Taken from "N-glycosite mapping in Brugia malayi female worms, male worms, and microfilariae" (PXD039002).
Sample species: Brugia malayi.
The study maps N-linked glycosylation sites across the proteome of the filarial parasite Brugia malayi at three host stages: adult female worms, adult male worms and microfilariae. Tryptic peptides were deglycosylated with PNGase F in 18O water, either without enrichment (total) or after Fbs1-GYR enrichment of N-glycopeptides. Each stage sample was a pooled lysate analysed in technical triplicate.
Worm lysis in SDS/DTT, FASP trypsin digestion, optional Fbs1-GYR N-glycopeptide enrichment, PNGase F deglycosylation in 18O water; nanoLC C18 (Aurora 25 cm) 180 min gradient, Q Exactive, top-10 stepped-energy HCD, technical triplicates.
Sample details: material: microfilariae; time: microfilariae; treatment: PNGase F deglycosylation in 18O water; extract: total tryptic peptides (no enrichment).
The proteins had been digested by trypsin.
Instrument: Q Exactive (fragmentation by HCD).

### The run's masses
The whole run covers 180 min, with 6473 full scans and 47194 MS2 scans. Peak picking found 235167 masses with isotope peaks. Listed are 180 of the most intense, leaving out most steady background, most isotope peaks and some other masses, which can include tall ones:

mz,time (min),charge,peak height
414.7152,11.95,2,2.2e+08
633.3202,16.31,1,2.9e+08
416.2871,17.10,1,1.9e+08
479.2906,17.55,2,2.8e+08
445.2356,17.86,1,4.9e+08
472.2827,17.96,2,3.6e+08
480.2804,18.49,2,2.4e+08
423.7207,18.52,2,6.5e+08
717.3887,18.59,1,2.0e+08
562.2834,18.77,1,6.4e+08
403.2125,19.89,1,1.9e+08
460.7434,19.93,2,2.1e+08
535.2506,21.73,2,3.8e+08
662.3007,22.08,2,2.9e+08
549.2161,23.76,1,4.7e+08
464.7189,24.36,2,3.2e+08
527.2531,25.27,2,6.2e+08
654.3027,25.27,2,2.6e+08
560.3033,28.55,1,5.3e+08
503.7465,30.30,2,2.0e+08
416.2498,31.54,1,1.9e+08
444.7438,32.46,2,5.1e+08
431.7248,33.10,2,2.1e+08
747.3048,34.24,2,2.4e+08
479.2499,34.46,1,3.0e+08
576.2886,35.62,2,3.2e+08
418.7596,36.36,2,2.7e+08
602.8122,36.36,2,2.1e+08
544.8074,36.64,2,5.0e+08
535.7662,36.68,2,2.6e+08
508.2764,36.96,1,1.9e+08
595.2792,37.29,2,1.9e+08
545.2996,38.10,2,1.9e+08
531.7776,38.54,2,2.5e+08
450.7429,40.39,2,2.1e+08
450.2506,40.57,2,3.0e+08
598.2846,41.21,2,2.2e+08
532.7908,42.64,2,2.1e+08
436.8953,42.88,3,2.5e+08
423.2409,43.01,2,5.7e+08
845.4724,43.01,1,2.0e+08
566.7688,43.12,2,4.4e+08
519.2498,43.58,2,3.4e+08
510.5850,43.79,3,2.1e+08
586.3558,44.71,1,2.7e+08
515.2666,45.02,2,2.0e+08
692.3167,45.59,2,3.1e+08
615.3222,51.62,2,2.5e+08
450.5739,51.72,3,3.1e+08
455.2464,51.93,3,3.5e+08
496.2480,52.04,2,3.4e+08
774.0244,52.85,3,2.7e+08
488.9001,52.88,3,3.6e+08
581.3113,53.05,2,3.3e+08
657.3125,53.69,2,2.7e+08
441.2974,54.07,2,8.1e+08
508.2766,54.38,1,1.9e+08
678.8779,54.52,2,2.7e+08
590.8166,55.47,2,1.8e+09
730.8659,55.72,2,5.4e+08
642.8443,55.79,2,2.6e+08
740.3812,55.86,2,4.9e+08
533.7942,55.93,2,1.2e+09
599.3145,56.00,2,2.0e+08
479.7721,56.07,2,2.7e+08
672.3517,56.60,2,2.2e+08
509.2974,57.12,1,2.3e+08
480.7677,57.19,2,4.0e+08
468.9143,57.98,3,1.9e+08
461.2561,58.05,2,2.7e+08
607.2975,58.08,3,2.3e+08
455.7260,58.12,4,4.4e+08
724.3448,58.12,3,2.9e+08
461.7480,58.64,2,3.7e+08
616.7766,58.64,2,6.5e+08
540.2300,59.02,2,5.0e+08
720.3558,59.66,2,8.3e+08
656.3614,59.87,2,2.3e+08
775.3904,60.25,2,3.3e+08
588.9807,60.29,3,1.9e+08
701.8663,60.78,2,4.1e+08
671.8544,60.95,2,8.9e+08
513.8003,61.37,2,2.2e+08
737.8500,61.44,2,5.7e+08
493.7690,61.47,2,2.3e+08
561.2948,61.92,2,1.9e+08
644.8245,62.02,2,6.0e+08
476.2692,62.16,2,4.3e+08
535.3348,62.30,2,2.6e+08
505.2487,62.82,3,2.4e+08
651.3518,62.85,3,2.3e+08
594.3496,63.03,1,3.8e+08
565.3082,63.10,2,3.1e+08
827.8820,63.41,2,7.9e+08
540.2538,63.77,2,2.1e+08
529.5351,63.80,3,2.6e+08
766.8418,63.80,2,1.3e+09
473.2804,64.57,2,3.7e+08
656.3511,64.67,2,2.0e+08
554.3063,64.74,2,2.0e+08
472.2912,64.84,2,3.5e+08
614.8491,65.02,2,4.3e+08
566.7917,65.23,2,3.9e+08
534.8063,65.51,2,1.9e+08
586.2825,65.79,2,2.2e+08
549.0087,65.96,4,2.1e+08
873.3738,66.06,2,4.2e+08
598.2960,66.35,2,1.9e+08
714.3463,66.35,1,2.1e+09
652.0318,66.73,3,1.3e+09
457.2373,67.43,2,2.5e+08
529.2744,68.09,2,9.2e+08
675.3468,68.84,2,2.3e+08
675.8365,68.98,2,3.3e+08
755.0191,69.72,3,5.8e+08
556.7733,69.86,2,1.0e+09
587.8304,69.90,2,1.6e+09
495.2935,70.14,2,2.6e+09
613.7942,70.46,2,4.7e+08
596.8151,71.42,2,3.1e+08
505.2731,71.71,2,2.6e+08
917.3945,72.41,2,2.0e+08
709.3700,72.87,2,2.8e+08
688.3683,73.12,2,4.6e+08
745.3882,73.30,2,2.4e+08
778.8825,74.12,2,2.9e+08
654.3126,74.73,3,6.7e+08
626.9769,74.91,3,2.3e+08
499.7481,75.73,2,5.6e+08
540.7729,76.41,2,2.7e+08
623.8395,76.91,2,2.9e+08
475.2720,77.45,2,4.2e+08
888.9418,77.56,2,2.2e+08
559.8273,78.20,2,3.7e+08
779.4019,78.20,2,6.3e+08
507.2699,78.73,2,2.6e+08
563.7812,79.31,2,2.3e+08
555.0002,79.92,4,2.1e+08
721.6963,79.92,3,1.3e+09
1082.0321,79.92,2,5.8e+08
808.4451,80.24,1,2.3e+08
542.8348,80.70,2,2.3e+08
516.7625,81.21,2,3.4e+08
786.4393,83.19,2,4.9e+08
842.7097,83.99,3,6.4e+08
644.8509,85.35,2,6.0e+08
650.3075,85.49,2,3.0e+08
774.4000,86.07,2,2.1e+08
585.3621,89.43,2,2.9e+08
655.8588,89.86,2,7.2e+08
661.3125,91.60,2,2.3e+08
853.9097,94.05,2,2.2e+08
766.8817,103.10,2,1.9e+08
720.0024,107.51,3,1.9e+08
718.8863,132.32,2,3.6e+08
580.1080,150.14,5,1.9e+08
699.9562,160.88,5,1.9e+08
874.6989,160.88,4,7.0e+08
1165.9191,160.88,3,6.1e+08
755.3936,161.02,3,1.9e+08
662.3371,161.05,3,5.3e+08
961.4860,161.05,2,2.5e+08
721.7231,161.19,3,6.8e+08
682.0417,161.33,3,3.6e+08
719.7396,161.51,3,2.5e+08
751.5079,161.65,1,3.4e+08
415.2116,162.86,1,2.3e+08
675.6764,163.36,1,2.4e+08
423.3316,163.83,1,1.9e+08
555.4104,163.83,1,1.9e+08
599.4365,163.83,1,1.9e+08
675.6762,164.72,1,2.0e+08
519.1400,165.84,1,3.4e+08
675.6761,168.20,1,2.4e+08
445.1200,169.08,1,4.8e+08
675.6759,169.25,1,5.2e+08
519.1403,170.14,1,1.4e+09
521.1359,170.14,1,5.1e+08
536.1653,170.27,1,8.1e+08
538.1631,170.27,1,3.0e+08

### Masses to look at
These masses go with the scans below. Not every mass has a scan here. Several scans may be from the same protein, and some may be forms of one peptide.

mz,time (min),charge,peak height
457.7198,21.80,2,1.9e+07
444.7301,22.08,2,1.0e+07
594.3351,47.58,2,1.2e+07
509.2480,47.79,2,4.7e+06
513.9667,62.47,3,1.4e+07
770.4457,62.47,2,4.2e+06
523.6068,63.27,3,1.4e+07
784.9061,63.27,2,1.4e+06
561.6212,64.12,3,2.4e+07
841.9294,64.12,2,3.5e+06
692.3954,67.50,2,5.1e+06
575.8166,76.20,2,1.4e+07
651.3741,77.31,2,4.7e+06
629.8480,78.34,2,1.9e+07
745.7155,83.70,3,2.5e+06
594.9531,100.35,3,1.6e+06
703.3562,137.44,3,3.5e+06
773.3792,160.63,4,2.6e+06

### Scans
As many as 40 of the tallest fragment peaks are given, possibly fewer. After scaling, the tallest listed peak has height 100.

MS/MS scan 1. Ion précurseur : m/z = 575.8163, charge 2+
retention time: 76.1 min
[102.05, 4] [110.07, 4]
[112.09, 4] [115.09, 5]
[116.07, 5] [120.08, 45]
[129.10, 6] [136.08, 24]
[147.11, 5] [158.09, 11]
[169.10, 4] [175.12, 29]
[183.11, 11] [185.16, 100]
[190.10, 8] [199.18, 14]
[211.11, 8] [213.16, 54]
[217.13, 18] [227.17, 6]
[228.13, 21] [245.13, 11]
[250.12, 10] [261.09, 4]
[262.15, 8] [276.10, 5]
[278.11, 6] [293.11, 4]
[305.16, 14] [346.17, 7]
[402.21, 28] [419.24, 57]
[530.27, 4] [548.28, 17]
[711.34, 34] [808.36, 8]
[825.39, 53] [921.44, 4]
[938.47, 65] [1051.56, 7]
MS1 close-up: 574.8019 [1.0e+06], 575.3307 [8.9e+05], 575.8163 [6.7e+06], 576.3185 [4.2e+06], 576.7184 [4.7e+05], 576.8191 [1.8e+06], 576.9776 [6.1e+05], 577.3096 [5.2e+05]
What each peak is: y1 +R 175.12 | y3 +PF 419.24 | y4 +E 548.28 | y5 +Y 711.34 | y6 +N 825.39 | y7 +L 938.47 | y8 +L 1051.56 | b2 +VL 213.16 | y1-NH3 158.09 | y2-NH3 305.16 | y3-NH3 402.21 | y4-H2O 530.27 | y6-NH3 808.36 | y7-NH3 921.44 | a2 185.16 | internal LL-CO 199.18 | internal PF-CO 217.13 | internal LL 227.17 | internal LN 228.13 | internal PF 245.13 | internal NY-CO 250.12 | internal NY 278.11 | internal YE 293.11 | immonium E 102.05 | immonium R-NH3 112.09 | immonium F 120.08 | immonium Y 136.08
Best match: VLLNYEPFR
Confidence: very high, 99%
Protein: BMA-AAGR-4 (bma-aagr-4, A0A0H5S6I5)

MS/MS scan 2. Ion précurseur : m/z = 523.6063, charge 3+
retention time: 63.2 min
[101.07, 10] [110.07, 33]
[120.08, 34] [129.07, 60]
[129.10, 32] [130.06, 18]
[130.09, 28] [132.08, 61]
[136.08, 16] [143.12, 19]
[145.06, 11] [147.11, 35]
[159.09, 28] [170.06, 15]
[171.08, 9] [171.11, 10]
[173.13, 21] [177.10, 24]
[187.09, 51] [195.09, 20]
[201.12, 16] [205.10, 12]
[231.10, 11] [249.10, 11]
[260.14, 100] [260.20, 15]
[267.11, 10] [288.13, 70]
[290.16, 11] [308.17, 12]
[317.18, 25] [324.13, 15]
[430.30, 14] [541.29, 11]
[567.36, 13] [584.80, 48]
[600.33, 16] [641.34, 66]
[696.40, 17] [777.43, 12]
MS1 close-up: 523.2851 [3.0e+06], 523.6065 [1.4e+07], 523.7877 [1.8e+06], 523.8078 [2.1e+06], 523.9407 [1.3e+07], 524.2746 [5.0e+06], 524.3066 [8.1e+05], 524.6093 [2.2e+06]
What each peak is: y1 +K 147.11 | y2 +I 260.20 | y4 +GI 430.30 | y5 +H 567.36 | y6 +E 696.40 | y10^2 541.29 | y11^2 +S 584.80 | y12^2 +I 641.34 | b2 +TW 288.13 | y1-H2O 129.10 | y1-NH3 130.09 | a2 260.14 | internal GI-CO 143.12 | internal SG 145.06 | internal GI 171.11 | internal IS-CO 173.13 | internal HG 195.09 | internal IS 201.12 | internal EH-H2O 249.10 | internal EH 267.11 | internal HGI 308.17 | internal EHG 324.13 | immonium H 110.07 | immonium W 159.09
Best match: TWISGDNVEHGIIK
Confidence: very high, 99%
Protein: Endo/exonuclease/phosphatase domain-containing protein (Bm3374, A0A4E9FXP7)

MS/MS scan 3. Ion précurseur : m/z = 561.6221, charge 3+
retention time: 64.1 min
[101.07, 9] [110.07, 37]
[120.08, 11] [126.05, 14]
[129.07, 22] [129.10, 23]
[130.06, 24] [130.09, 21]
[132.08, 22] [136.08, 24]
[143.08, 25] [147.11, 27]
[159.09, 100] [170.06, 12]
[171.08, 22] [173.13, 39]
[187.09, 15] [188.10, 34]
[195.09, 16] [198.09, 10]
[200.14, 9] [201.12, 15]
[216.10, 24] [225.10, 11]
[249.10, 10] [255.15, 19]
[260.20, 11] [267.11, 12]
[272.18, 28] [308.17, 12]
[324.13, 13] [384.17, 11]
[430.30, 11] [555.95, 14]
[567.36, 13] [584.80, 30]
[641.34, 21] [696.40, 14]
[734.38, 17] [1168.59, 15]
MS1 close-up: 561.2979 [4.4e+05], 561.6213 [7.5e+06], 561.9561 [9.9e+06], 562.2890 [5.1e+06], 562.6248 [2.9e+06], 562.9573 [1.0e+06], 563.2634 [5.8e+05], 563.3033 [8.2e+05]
Against scan 2, the neutral mass is about 114.05 Da heavier. Recurring here: scan 2's y1, y2, y4, y5, y6, y11^2 and y12^2.
What each peak is: y1 +K 147.11 | y2 +I 260.20 | y4 +GI 430.30 | y5 +H 567.36 | y6 +E 696.40 | y11 1168.59 | y11^2 584.80 | y12^2 +I 641.34 | y13^2 +W 734.38 | b2 +NT 216.10 | y1-H2O 129.10 | y1-NH3 130.09 | b2-H2O 198.09 | b3-H2O 384.17 | a2 188.10 | parent-NH3^3 555.95 | internal IS-CO 173.13 | internal HG 195.09 | internal IS 201.12 | internal EH-H2O 249.10 | internal EH 267.11 | internal HGI 308.17 | internal EHG 324.13 | immonium H 110.07 | immonium W 159.09
Best match: NTWISGDNVEHGIIK
Confidence: very high, 99%
Protein: Endo/exonuclease/phosphatase domain-containing protein (Bm3374, A0A4E9FXP7)

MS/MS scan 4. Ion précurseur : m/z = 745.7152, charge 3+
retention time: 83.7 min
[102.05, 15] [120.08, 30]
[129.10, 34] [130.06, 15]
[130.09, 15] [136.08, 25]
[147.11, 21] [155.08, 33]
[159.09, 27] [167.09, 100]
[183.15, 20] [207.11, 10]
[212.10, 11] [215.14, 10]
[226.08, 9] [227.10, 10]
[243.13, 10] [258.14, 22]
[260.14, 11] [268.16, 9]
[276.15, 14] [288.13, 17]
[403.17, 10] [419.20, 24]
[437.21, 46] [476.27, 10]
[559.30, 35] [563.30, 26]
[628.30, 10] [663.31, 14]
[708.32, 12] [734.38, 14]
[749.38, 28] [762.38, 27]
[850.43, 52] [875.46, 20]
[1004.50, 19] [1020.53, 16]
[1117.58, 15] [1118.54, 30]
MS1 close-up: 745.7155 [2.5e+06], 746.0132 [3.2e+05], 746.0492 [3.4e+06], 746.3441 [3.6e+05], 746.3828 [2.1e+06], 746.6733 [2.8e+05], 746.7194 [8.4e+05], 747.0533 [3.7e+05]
What each peak is: y1 +K 147.11 | y2 +E 276.15 | y4 +TV 476.27 | y5 +S 563.30 | y6 +W 749.38 | y7 +T 850.43 | y9 +GI 1020.53 | y10 +P 1117.58 | y10^2 559.30 | b2 +EL 243.13 | b3 +H(cam) 437.21 | b5 +PE 663.31 | b6 +V 762.38 | b7 +L 875.46 | b8 +E 1004.50 | b9 +N 1118.54 | y1-H2O 129.10 | y1-NH3 130.09 | y2-H2O 258.14 | b3-H2O 419.20 | b11-NH3^2 628.30 | a1 102.05 | a2 215.14 | a6 734.38 | internal PG 155.08 | internal NP 212.10 | internal PE 227.10 | internal TW-CO 260.14 | internal PGI 268.16 | internal TW 288.13 | immonium W 159.09
Best match: ELH(cam)PEVLENPGITWSTVEK
Confidence: moderate, 70%
Protein: Endo/exonuclease/phosphatase domain-containing protein (Bm3374, A0A4E9FXP7), if the peptide is right

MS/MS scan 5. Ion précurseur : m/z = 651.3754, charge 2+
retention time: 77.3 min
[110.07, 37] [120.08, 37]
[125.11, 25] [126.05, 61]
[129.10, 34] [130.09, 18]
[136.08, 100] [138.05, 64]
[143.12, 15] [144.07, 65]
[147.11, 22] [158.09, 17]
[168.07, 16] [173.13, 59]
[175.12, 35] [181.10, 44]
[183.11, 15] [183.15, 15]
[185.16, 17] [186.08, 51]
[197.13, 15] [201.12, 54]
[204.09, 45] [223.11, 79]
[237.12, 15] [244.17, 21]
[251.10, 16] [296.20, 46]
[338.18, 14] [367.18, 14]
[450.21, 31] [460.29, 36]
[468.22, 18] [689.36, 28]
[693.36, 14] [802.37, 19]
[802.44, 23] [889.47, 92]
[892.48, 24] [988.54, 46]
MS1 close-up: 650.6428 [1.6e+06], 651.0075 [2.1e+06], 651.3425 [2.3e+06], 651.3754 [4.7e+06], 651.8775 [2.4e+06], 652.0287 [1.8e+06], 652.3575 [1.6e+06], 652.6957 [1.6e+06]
What each peak is: y1 +R 175.12 | y4 +ATI 460.29 | y6 +ND 689.36 | y7 +L 802.44 | y8 +S 889.47 | y9 +V 988.54 | b2 +LS 201.12 | y1-NH3 158.09 | b2-H2O 183.11 | b3-H2O 296.20 | a2 173.13
Best match: LSIVSLNDATIR
Confidence: very high, 99%
Protein: BMA-AAGR-4 (bma-aagr-4, A0A0H5S6I5)

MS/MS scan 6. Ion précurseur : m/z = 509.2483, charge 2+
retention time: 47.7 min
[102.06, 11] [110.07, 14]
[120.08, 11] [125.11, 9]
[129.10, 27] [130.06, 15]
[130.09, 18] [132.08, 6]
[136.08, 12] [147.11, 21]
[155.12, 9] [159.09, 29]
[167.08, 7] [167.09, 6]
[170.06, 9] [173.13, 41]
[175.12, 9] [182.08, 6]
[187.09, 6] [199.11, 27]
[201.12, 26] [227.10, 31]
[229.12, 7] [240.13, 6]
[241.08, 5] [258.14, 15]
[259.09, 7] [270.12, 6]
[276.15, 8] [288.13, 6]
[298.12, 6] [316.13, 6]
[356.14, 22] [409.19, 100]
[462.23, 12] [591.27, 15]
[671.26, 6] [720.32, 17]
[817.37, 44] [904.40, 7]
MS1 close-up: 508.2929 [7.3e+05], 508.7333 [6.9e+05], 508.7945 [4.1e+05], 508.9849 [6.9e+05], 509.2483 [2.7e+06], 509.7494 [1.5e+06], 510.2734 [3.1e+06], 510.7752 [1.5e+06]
What each peak is: y1 +K 147.11 | y2 +E 276.15 | y3 +W 462.23 | y4 +E 591.27 | y5 +E 720.32 | y6 +P 817.37 | y6^2 409.19 | y7 +S 904.40 | b2 +LS 201.12 | y1-H2O 129.10 | y1-NH3 130.09 | y2-H2O 258.14 | a2 173.13 | internal PE-CO 199.11 | internal PE 227.10 | internal EE-H2O 241.08 | internal EE 259.09 | internal EW-CO 288.13 | internal EW-H2O 298.12 | internal EW 316.13 | internal PEE 356.14 | internal PEEWE 671.26 | immonium E 102.06 | immonium W 159.09
Best match: LSPEEWEK
Confidence: very high, 99%
Protein: Moesin/ezrin/radixin homolog 1 (Bma-erm-1, A0A0K0J3J0)

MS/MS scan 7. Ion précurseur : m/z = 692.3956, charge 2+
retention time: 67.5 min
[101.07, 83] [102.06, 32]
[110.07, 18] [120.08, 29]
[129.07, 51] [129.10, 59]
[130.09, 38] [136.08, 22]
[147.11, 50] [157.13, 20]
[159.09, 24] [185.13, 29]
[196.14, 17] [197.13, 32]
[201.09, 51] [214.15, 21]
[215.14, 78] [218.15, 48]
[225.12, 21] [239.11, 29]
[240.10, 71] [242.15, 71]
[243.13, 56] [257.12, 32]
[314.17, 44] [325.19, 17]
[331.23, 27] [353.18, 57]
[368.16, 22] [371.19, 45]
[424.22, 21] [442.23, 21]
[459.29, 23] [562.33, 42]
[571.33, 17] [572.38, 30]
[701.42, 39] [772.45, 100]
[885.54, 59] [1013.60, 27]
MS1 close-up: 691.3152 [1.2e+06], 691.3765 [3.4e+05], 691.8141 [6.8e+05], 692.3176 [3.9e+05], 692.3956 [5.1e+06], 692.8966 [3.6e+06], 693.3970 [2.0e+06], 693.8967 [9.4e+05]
What each peak is: y1 +K 147.11 | y2 +A 218.15 | y3 +I 331.23 | y4 +Q 459.29 | y5 +L 572.38 | y6 +E 701.42 | y7 +A 772.45 | y8 +L 885.54 | y9 +Q 1013.60 | y10^2 +Q 571.33 | b2 +LE 243.13 | b3 +Q 371.19 | y1-H2O 129.10 | y1-NH3 130.09 | y10-H2O^2 562.33 | b2-H2O 225.12 | b3-H2O 353.18 | a2 215.14 | internal LA-CO 157.13 | internal LA 185.13 | internal AE 201.09 | internal QL-CO 214.15 | internal QL 242.15 | internal QQ 257.12 | internal LAE 314.17 | internal QLAE 442.23 | immonium Q 101.07 | immonium E 102.06
Best match: LEQQLAELQIAK
Confidence: very high, 99%
Protein: Moesin/ezrin/radixin homolog 1 (Bma-erm-1, A0A0K0J3J0)

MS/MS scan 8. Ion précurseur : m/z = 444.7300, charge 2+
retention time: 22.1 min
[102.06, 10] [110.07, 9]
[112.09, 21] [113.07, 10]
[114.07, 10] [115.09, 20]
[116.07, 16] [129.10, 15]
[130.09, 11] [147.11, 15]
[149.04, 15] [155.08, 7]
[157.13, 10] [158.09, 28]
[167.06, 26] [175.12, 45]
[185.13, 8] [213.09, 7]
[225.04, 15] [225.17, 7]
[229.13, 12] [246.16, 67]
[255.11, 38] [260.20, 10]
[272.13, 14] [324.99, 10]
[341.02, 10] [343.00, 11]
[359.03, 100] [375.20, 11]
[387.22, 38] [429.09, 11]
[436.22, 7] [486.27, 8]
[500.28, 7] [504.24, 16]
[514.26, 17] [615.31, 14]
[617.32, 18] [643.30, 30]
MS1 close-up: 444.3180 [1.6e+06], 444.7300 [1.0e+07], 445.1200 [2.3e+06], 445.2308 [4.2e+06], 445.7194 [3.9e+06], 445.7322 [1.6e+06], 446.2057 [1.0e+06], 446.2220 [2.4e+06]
What each peak is: y1 +R 175.12 | y2 +A 246.16 | y3 +E 375.20 | y4 +E 504.24 | y5 +L 617.32 | y6^2 +R 387.22 | b2 +DR 272.13 | b4 +LE 514.26 | b5 +E 643.30 | y1-NH3 158.09 | y2-NH3 229.13 | b2-NH3 255.11 | a4 486.27 | a5 615.31 | parent-NH3^2 436.22 | immonium E 102.06 | immonium R-NH3 112.09
Best match: DRLEEAR
Confidence: high, 90%

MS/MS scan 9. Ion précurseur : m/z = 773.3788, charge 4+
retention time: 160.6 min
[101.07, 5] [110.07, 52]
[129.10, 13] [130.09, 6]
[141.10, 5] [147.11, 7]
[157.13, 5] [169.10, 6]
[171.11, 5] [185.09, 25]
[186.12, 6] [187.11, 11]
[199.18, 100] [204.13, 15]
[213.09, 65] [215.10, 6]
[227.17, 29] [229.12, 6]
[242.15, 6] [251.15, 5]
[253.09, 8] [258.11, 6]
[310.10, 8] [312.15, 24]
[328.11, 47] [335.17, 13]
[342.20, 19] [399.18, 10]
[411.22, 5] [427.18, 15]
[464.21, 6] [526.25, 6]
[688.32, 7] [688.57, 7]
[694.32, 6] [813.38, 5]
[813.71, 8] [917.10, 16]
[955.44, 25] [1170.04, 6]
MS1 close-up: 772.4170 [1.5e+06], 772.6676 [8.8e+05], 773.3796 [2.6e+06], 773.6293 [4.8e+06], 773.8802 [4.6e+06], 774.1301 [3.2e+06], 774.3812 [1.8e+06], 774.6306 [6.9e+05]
What each peak is: y1 +K 147.11 | y2 +G 204.13 | y3 +M 335.17 | y4 +E 464.21 | y6 +MV 694.32 | y20^2 1170.04 | y21^3 +V 813.38 | y24^3 +PDV 917.10 | y25^3 +D 955.44 | b2 +LI 227.17 | b3 +D 342.20 | y1-H2O 129.10 | y1-NH3 130.09 | y2-H2O 186.12 | y2-NH3 187.11 | a2 199.18 | internal VA 171.11 | internal DP-CO 185.09 | internal DP 213.09 | internal DV 215.10 | internal ID 229.12 | internal LQ 242.15 | internal HL 251.15 | internal HD 253.09 | internal QE 258.11 | internal PDV 312.15 | internal DPD 328.11 | internal PDVV 411.22 | internal DPDV 427.18 | immonium Q 101.07 | immonium H 110.07 | y21^3 iso1 813.71
Best match: LIDPDVVALQEVHDAEC(cam)LEHLMVEMGK
Confidence: high, 90%
Protein: Endo/exonuclease/phosphatase domain-containing protein (Bm3374, A0A4E9FXP7)

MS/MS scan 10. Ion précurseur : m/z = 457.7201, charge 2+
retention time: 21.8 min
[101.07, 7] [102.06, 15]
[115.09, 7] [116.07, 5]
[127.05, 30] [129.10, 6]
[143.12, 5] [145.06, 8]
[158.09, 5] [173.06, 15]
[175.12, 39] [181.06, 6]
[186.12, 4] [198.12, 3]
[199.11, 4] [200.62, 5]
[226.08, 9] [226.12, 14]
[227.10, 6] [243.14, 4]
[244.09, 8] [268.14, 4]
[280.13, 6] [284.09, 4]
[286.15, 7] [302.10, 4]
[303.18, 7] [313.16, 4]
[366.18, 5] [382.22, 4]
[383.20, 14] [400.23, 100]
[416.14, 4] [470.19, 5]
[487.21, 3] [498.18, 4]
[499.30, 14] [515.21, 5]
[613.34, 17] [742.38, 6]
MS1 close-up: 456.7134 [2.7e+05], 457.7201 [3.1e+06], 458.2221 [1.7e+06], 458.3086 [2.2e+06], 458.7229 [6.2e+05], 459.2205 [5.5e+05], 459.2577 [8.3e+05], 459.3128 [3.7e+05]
What each peak is: y1 +R 175.12 | y2 +Q 303.18 | y3 +P 400.23 | y4 +V 499.30 | y5 +N 613.34 | y6 +E 742.38 | b2 +GD 173.06 | b3 +E 302.10 | b4 +N 416.14 | b5 +V 515.21 | y1-NH3 158.09 | y2-NH3 286.15 | y3-H2O 382.22 | y3-NH3 383.20 | b3-H2O 284.09 | b5-NH3 498.18 | a2 145.06 | a5 487.21 | internal PQ-CO 198.12 | internal EN-H2O 226.08 | internal PQ 226.12 | internal EN 244.09 | immonium Q 101.07 | immonium E 102.06
Best match: GDENVPQR
Confidence: very high, 99%
Protein: Moesin/ezrin/radixin homolog 1 (Bma-erm-1, A0A0K0J3J0)

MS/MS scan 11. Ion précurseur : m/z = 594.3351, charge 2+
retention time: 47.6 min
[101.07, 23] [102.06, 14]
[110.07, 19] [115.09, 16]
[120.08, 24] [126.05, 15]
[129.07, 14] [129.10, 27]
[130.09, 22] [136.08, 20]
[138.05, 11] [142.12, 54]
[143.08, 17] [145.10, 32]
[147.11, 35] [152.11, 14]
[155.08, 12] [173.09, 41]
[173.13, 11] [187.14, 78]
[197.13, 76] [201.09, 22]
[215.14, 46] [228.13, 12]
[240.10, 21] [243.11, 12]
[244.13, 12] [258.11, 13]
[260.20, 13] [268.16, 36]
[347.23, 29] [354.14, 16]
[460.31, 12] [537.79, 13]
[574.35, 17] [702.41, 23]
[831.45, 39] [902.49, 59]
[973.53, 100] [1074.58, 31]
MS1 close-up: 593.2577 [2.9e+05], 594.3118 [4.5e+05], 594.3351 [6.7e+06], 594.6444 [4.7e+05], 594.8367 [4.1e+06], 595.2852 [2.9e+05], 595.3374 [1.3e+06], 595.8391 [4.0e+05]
What each peak is: y1 +K 147.11 | y2 +L 260.20 | y3 +S 347.23 | y4 +L 460.31 | y5 +N 574.35 | y6 +Q 702.41 | y7 +E 831.45 | y8 +A 902.49 | y9 +A 973.53 | y10 +T 1074.58 | y10^2 537.79 | b2 +IT 215.14 | y1-H2O 129.10 | y1-NH3 130.09 | b2-H2O 197.13 | b3-H2O 268.16 | a2 187.14 | internal AA-CO 115.09 | internal AA 143.08 | internal TA-CO 145.10 | internal TA-H2O 155.08 | internal TA 173.09 | internal AE 201.09 | internal NL 228.13 | internal EQ-H2O 240.10 | internal QN 243.11 | internal TAA 244.13 | internal EQ 258.11 | immonium Q 101.07 | immonium E 102.06
Best match: ITAAEQNLSLK
Confidence: very high, 99%
Protein: Moesin/ezrin/radixin homolog 1 (Bma-erm-1, A0A0K0J3J0)

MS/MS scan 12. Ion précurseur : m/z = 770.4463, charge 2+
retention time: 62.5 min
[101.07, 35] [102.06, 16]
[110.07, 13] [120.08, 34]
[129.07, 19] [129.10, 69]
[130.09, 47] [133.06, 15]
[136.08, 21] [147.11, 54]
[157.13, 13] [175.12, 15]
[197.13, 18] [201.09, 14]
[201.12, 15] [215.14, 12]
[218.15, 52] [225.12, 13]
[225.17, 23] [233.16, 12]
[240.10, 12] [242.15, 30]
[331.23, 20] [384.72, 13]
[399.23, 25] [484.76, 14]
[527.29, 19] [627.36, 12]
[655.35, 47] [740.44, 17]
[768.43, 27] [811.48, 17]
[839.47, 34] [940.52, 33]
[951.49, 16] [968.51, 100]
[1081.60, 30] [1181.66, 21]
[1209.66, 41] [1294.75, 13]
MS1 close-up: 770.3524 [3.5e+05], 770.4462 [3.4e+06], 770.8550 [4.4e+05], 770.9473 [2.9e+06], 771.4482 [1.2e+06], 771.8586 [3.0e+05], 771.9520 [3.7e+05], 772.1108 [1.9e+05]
Compared with scan 7, the neutral mass is about 156.10 Da heavier. Recurring here: that scan's y1, y2 and y3. Shifted by that mass: that scan's b2 to 399.23 (b3 here), b3 to 527.29 (b4 here).
What each peak is: y1 +K 147.11 | y2 +A 218.15 | y3 +I 331.23 | b3 +RLE 399.23 | b4 +Q 527.29 | b5 +Q 655.35 | b6 +L 768.43 | b6^2 384.72 | b7 +A 839.47 | b8 +E 968.51 | b8^2 484.76 | b9 +L 1081.60 | b10 +Q 1209.66 | y1-H2O 129.10 | y1-NH3 130.09 | y2-NH3 201.12 | b8-NH3 951.49 | a5 627.36 | a6 740.44 | a7 811.48 | a8 940.52 | a10 1181.66 | internal AE 201.09 | internal QL 242.15 | immonium Q 101.07 | immonium E 102.06
Best match: RLEQQLAELQIAK
Confidence: very high, 99%
Protein: Moesin/ezrin/radixin homolog 1 (Bma-erm-1, A0A0K0J3J0)

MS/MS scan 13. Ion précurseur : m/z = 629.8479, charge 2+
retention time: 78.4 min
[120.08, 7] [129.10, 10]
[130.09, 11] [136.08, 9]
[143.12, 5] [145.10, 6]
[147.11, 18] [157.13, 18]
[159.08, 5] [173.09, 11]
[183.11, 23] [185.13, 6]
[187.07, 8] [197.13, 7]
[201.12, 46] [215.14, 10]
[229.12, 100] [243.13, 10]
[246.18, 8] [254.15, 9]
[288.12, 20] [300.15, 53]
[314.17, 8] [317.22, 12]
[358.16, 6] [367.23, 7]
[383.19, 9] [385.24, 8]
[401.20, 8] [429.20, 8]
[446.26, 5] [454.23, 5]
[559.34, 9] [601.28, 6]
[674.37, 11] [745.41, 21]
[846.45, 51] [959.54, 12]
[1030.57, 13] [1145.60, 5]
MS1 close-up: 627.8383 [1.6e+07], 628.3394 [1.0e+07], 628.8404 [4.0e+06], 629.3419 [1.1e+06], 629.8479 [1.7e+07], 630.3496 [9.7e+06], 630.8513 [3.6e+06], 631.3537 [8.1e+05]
What each peak is: y1 +K 147.11 | y2 +V 246.18 | y3 +A 317.22 | y4 +E 446.26 | y5 +L 559.34 | y6 +D 674.37 | y7 +A 745.41 | y8 +T 846.45 | y9 +L 959.54 | y10 +A 1030.57 | y11 +D 1145.60 | b2 +LD 229.12 | b3 +A 300.15 | y1-H2O 129.10 | y1-NH3 130.09 | a2 201.12 | internal TA-CO 145.10 | internal AL-CO 157.13 | internal DA-CO 159.08 | internal TA 173.09 | internal AL 185.13 | internal DA 187.07 | internal LT-H2O 197.13 | internal LT 215.14 | internal LE 243.13 | internal TAD 288.12 | internal LEA 314.17 | internal DLE 358.16 | internal DALT 401.20 | internal ADLE 429.20
Best match: LDALTADLEAVK
Confidence: very high, 99%
Protein: Moesin/ezrin/radixin homolog 1 (Bma-erm-1, A0A0K0J3J0)

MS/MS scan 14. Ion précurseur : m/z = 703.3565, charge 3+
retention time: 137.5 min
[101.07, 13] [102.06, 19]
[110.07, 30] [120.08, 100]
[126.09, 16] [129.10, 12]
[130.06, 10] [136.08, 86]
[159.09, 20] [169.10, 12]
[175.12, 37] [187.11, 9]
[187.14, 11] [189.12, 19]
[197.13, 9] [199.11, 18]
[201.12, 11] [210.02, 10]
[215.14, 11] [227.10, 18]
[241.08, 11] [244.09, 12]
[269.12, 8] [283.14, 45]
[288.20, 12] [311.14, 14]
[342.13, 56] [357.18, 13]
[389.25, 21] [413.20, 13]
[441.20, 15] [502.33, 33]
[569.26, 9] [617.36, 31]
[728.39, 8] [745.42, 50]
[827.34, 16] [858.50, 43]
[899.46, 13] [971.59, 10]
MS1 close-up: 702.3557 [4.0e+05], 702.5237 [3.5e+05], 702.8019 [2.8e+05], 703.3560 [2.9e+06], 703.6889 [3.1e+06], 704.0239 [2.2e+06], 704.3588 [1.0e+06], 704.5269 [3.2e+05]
What each peak is: y1 +R 175.12 | y2 +L 288.20 | y3 +T 389.25 | y4 +I 502.33 | y5 +D 617.36 | y6 +Q 745.42 | y7 +I 858.50 | y8 +I 971.59 | y15^2 899.46 | b2 +FY 311.14 | y6-NH3 728.39 | a2 283.14 | internal IT-CO 187.14 | internal IT-H2O 197.13 | internal PE-CO 199.11 | internal IT 215.14 | internal PE 227.10 | internal QD 244.09 | internal PED 342.13 | internal VQE 357.18 | internal PEDV 441.20 | internal PEDVQ 569.26 | immonium Q 101.07 | immonium E 102.06 | immonium F 120.08 | immonium Y 136.08
Best match: FYPEDVQEEIIQDITLR
Confidence: very high, 99%
Protein: Moesin/ezrin/radixin homolog 1 (Bma-erm-1, A0A0K0J3J0)

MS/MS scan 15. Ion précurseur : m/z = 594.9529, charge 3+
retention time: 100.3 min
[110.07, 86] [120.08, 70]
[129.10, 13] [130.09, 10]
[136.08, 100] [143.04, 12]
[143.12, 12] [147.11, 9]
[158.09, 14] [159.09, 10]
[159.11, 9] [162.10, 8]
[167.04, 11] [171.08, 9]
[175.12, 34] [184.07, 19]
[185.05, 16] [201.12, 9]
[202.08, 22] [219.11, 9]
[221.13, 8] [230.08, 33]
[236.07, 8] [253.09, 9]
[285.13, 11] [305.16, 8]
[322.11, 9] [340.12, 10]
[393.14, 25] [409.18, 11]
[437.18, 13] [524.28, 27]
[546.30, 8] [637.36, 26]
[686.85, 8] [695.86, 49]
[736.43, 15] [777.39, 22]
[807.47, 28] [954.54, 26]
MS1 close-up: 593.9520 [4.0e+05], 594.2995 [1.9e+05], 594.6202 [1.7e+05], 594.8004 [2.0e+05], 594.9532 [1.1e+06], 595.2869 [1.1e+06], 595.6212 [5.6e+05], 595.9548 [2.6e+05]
What each peak is: y1 +R 175.12 | y4 +TTF 524.28 | y5 +I 637.36 | y6 +V 736.43 | y7 +A 807.47 | y8 +F 954.54 | y9^2 +H 546.30 | y12^2 +PSD 695.86 | y13^2 +Y 777.39 | b2 +ND 230.08 | b3 +Y 393.14 | y1-NH3 158.09 | y2-NH3 305.16 | y12-H2O^2 686.85 | a2 202.08 | internal FA 219.11 | internal DH 253.09 | internal HF 285.13 | internal SDH-H2O 322.11 | internal SDH 340.12 | internal PSDH 437.18 | immonium H 110.07 | immonium F 120.08 | immonium Y 136.08
Best match: NDYPSDHFAVITTFR
Confidence: very high, 99%
Protein: Endo/exonuclease/phosphatase domain-containing protein (Bm3374, A0A4E9FXP7)

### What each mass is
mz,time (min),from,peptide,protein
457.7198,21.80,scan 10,GDENVPQR,Bma-erm-1
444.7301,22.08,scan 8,DRLEEAR,-
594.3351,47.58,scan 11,ITAAEQNLSLK,Bma-erm-1
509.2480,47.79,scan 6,LSPEEWEK,Bma-erm-1
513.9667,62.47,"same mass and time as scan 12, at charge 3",RLEQQLAELQIAK,Bma-erm-1
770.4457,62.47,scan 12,RLEQQLAELQIAK,Bma-erm-1
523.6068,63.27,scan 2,TWISGDNVEHGIIK,Endo/exonuclease/phosphatase domain-containing protein (A0A4E9FXP7)
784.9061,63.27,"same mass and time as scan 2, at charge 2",TWISGDNVEHGIIK,Endo/exonuclease/phosphatase domain-containing protein (A0A4E9FXP7)
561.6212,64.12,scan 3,NTWISGDNVEHGIIK,Endo/exonuclease/phosphatase domain-containing protein (A0A4E9FXP7)
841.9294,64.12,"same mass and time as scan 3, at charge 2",NTWISGDNVEHGIIK,Endo/exonuclease/phosphatase domain-containing protein (A0A4E9FXP7)
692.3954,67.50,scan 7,LEQQLAELQIAK,Bma-erm-1
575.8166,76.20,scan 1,VLLNYEPFR,bma-aagr-4
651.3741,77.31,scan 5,LSIVSLNDATIR,bma-aagr-4
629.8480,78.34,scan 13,LDALTADLEAVK,Bma-erm-1
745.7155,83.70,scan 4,ELH(cam)PEVLENPGITWSTVEK (uncertain),"Endo/exonuclease/phosphatase domain-containing protein (A0A4E9FXP7), if the peptide is right"
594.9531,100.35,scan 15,NDYPSDHFAVITTFR,Endo/exonuclease/phosphatase domain-containing protein (A0A4E9FXP7)
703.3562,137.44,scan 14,FYPEDVQEEIIQDITLR,Bma-erm-1
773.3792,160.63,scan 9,LIDPDVVALQEVHDAEC(cam)LEHLMVEMGK,Endo/exonuclease/phosphatase domain-containing protein (A0A4E9FXP7)

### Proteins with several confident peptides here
- Scans 1 and 5: 2 peptides of BMA-AAGR-4 (bma-aagr-4, A0A0H5S6I5). These scans cover residues 114-125 and 176-184 of its 968 residues.
- Scans 2, 3, 9 and 15: 4 peptides of Endo/exonuclease/phosphatase domain-containing protein (Bm3374, A0A4E9FXP7). These scans cover residues 4-18, 25-51 and 277-291 of its 293 residues. Scan 4 may belong here too.
- Scans 6, 7, 10, 11, 12, 13 and 14: 7 peptides of Moesin/ezrin/radixin homolog 1 (Bma-erm-1, A0A0K0J3J0). These scans cover residues 85-101, 164-171, 368-380, 486-493, 498-508 and 511-522 of its 566 residues.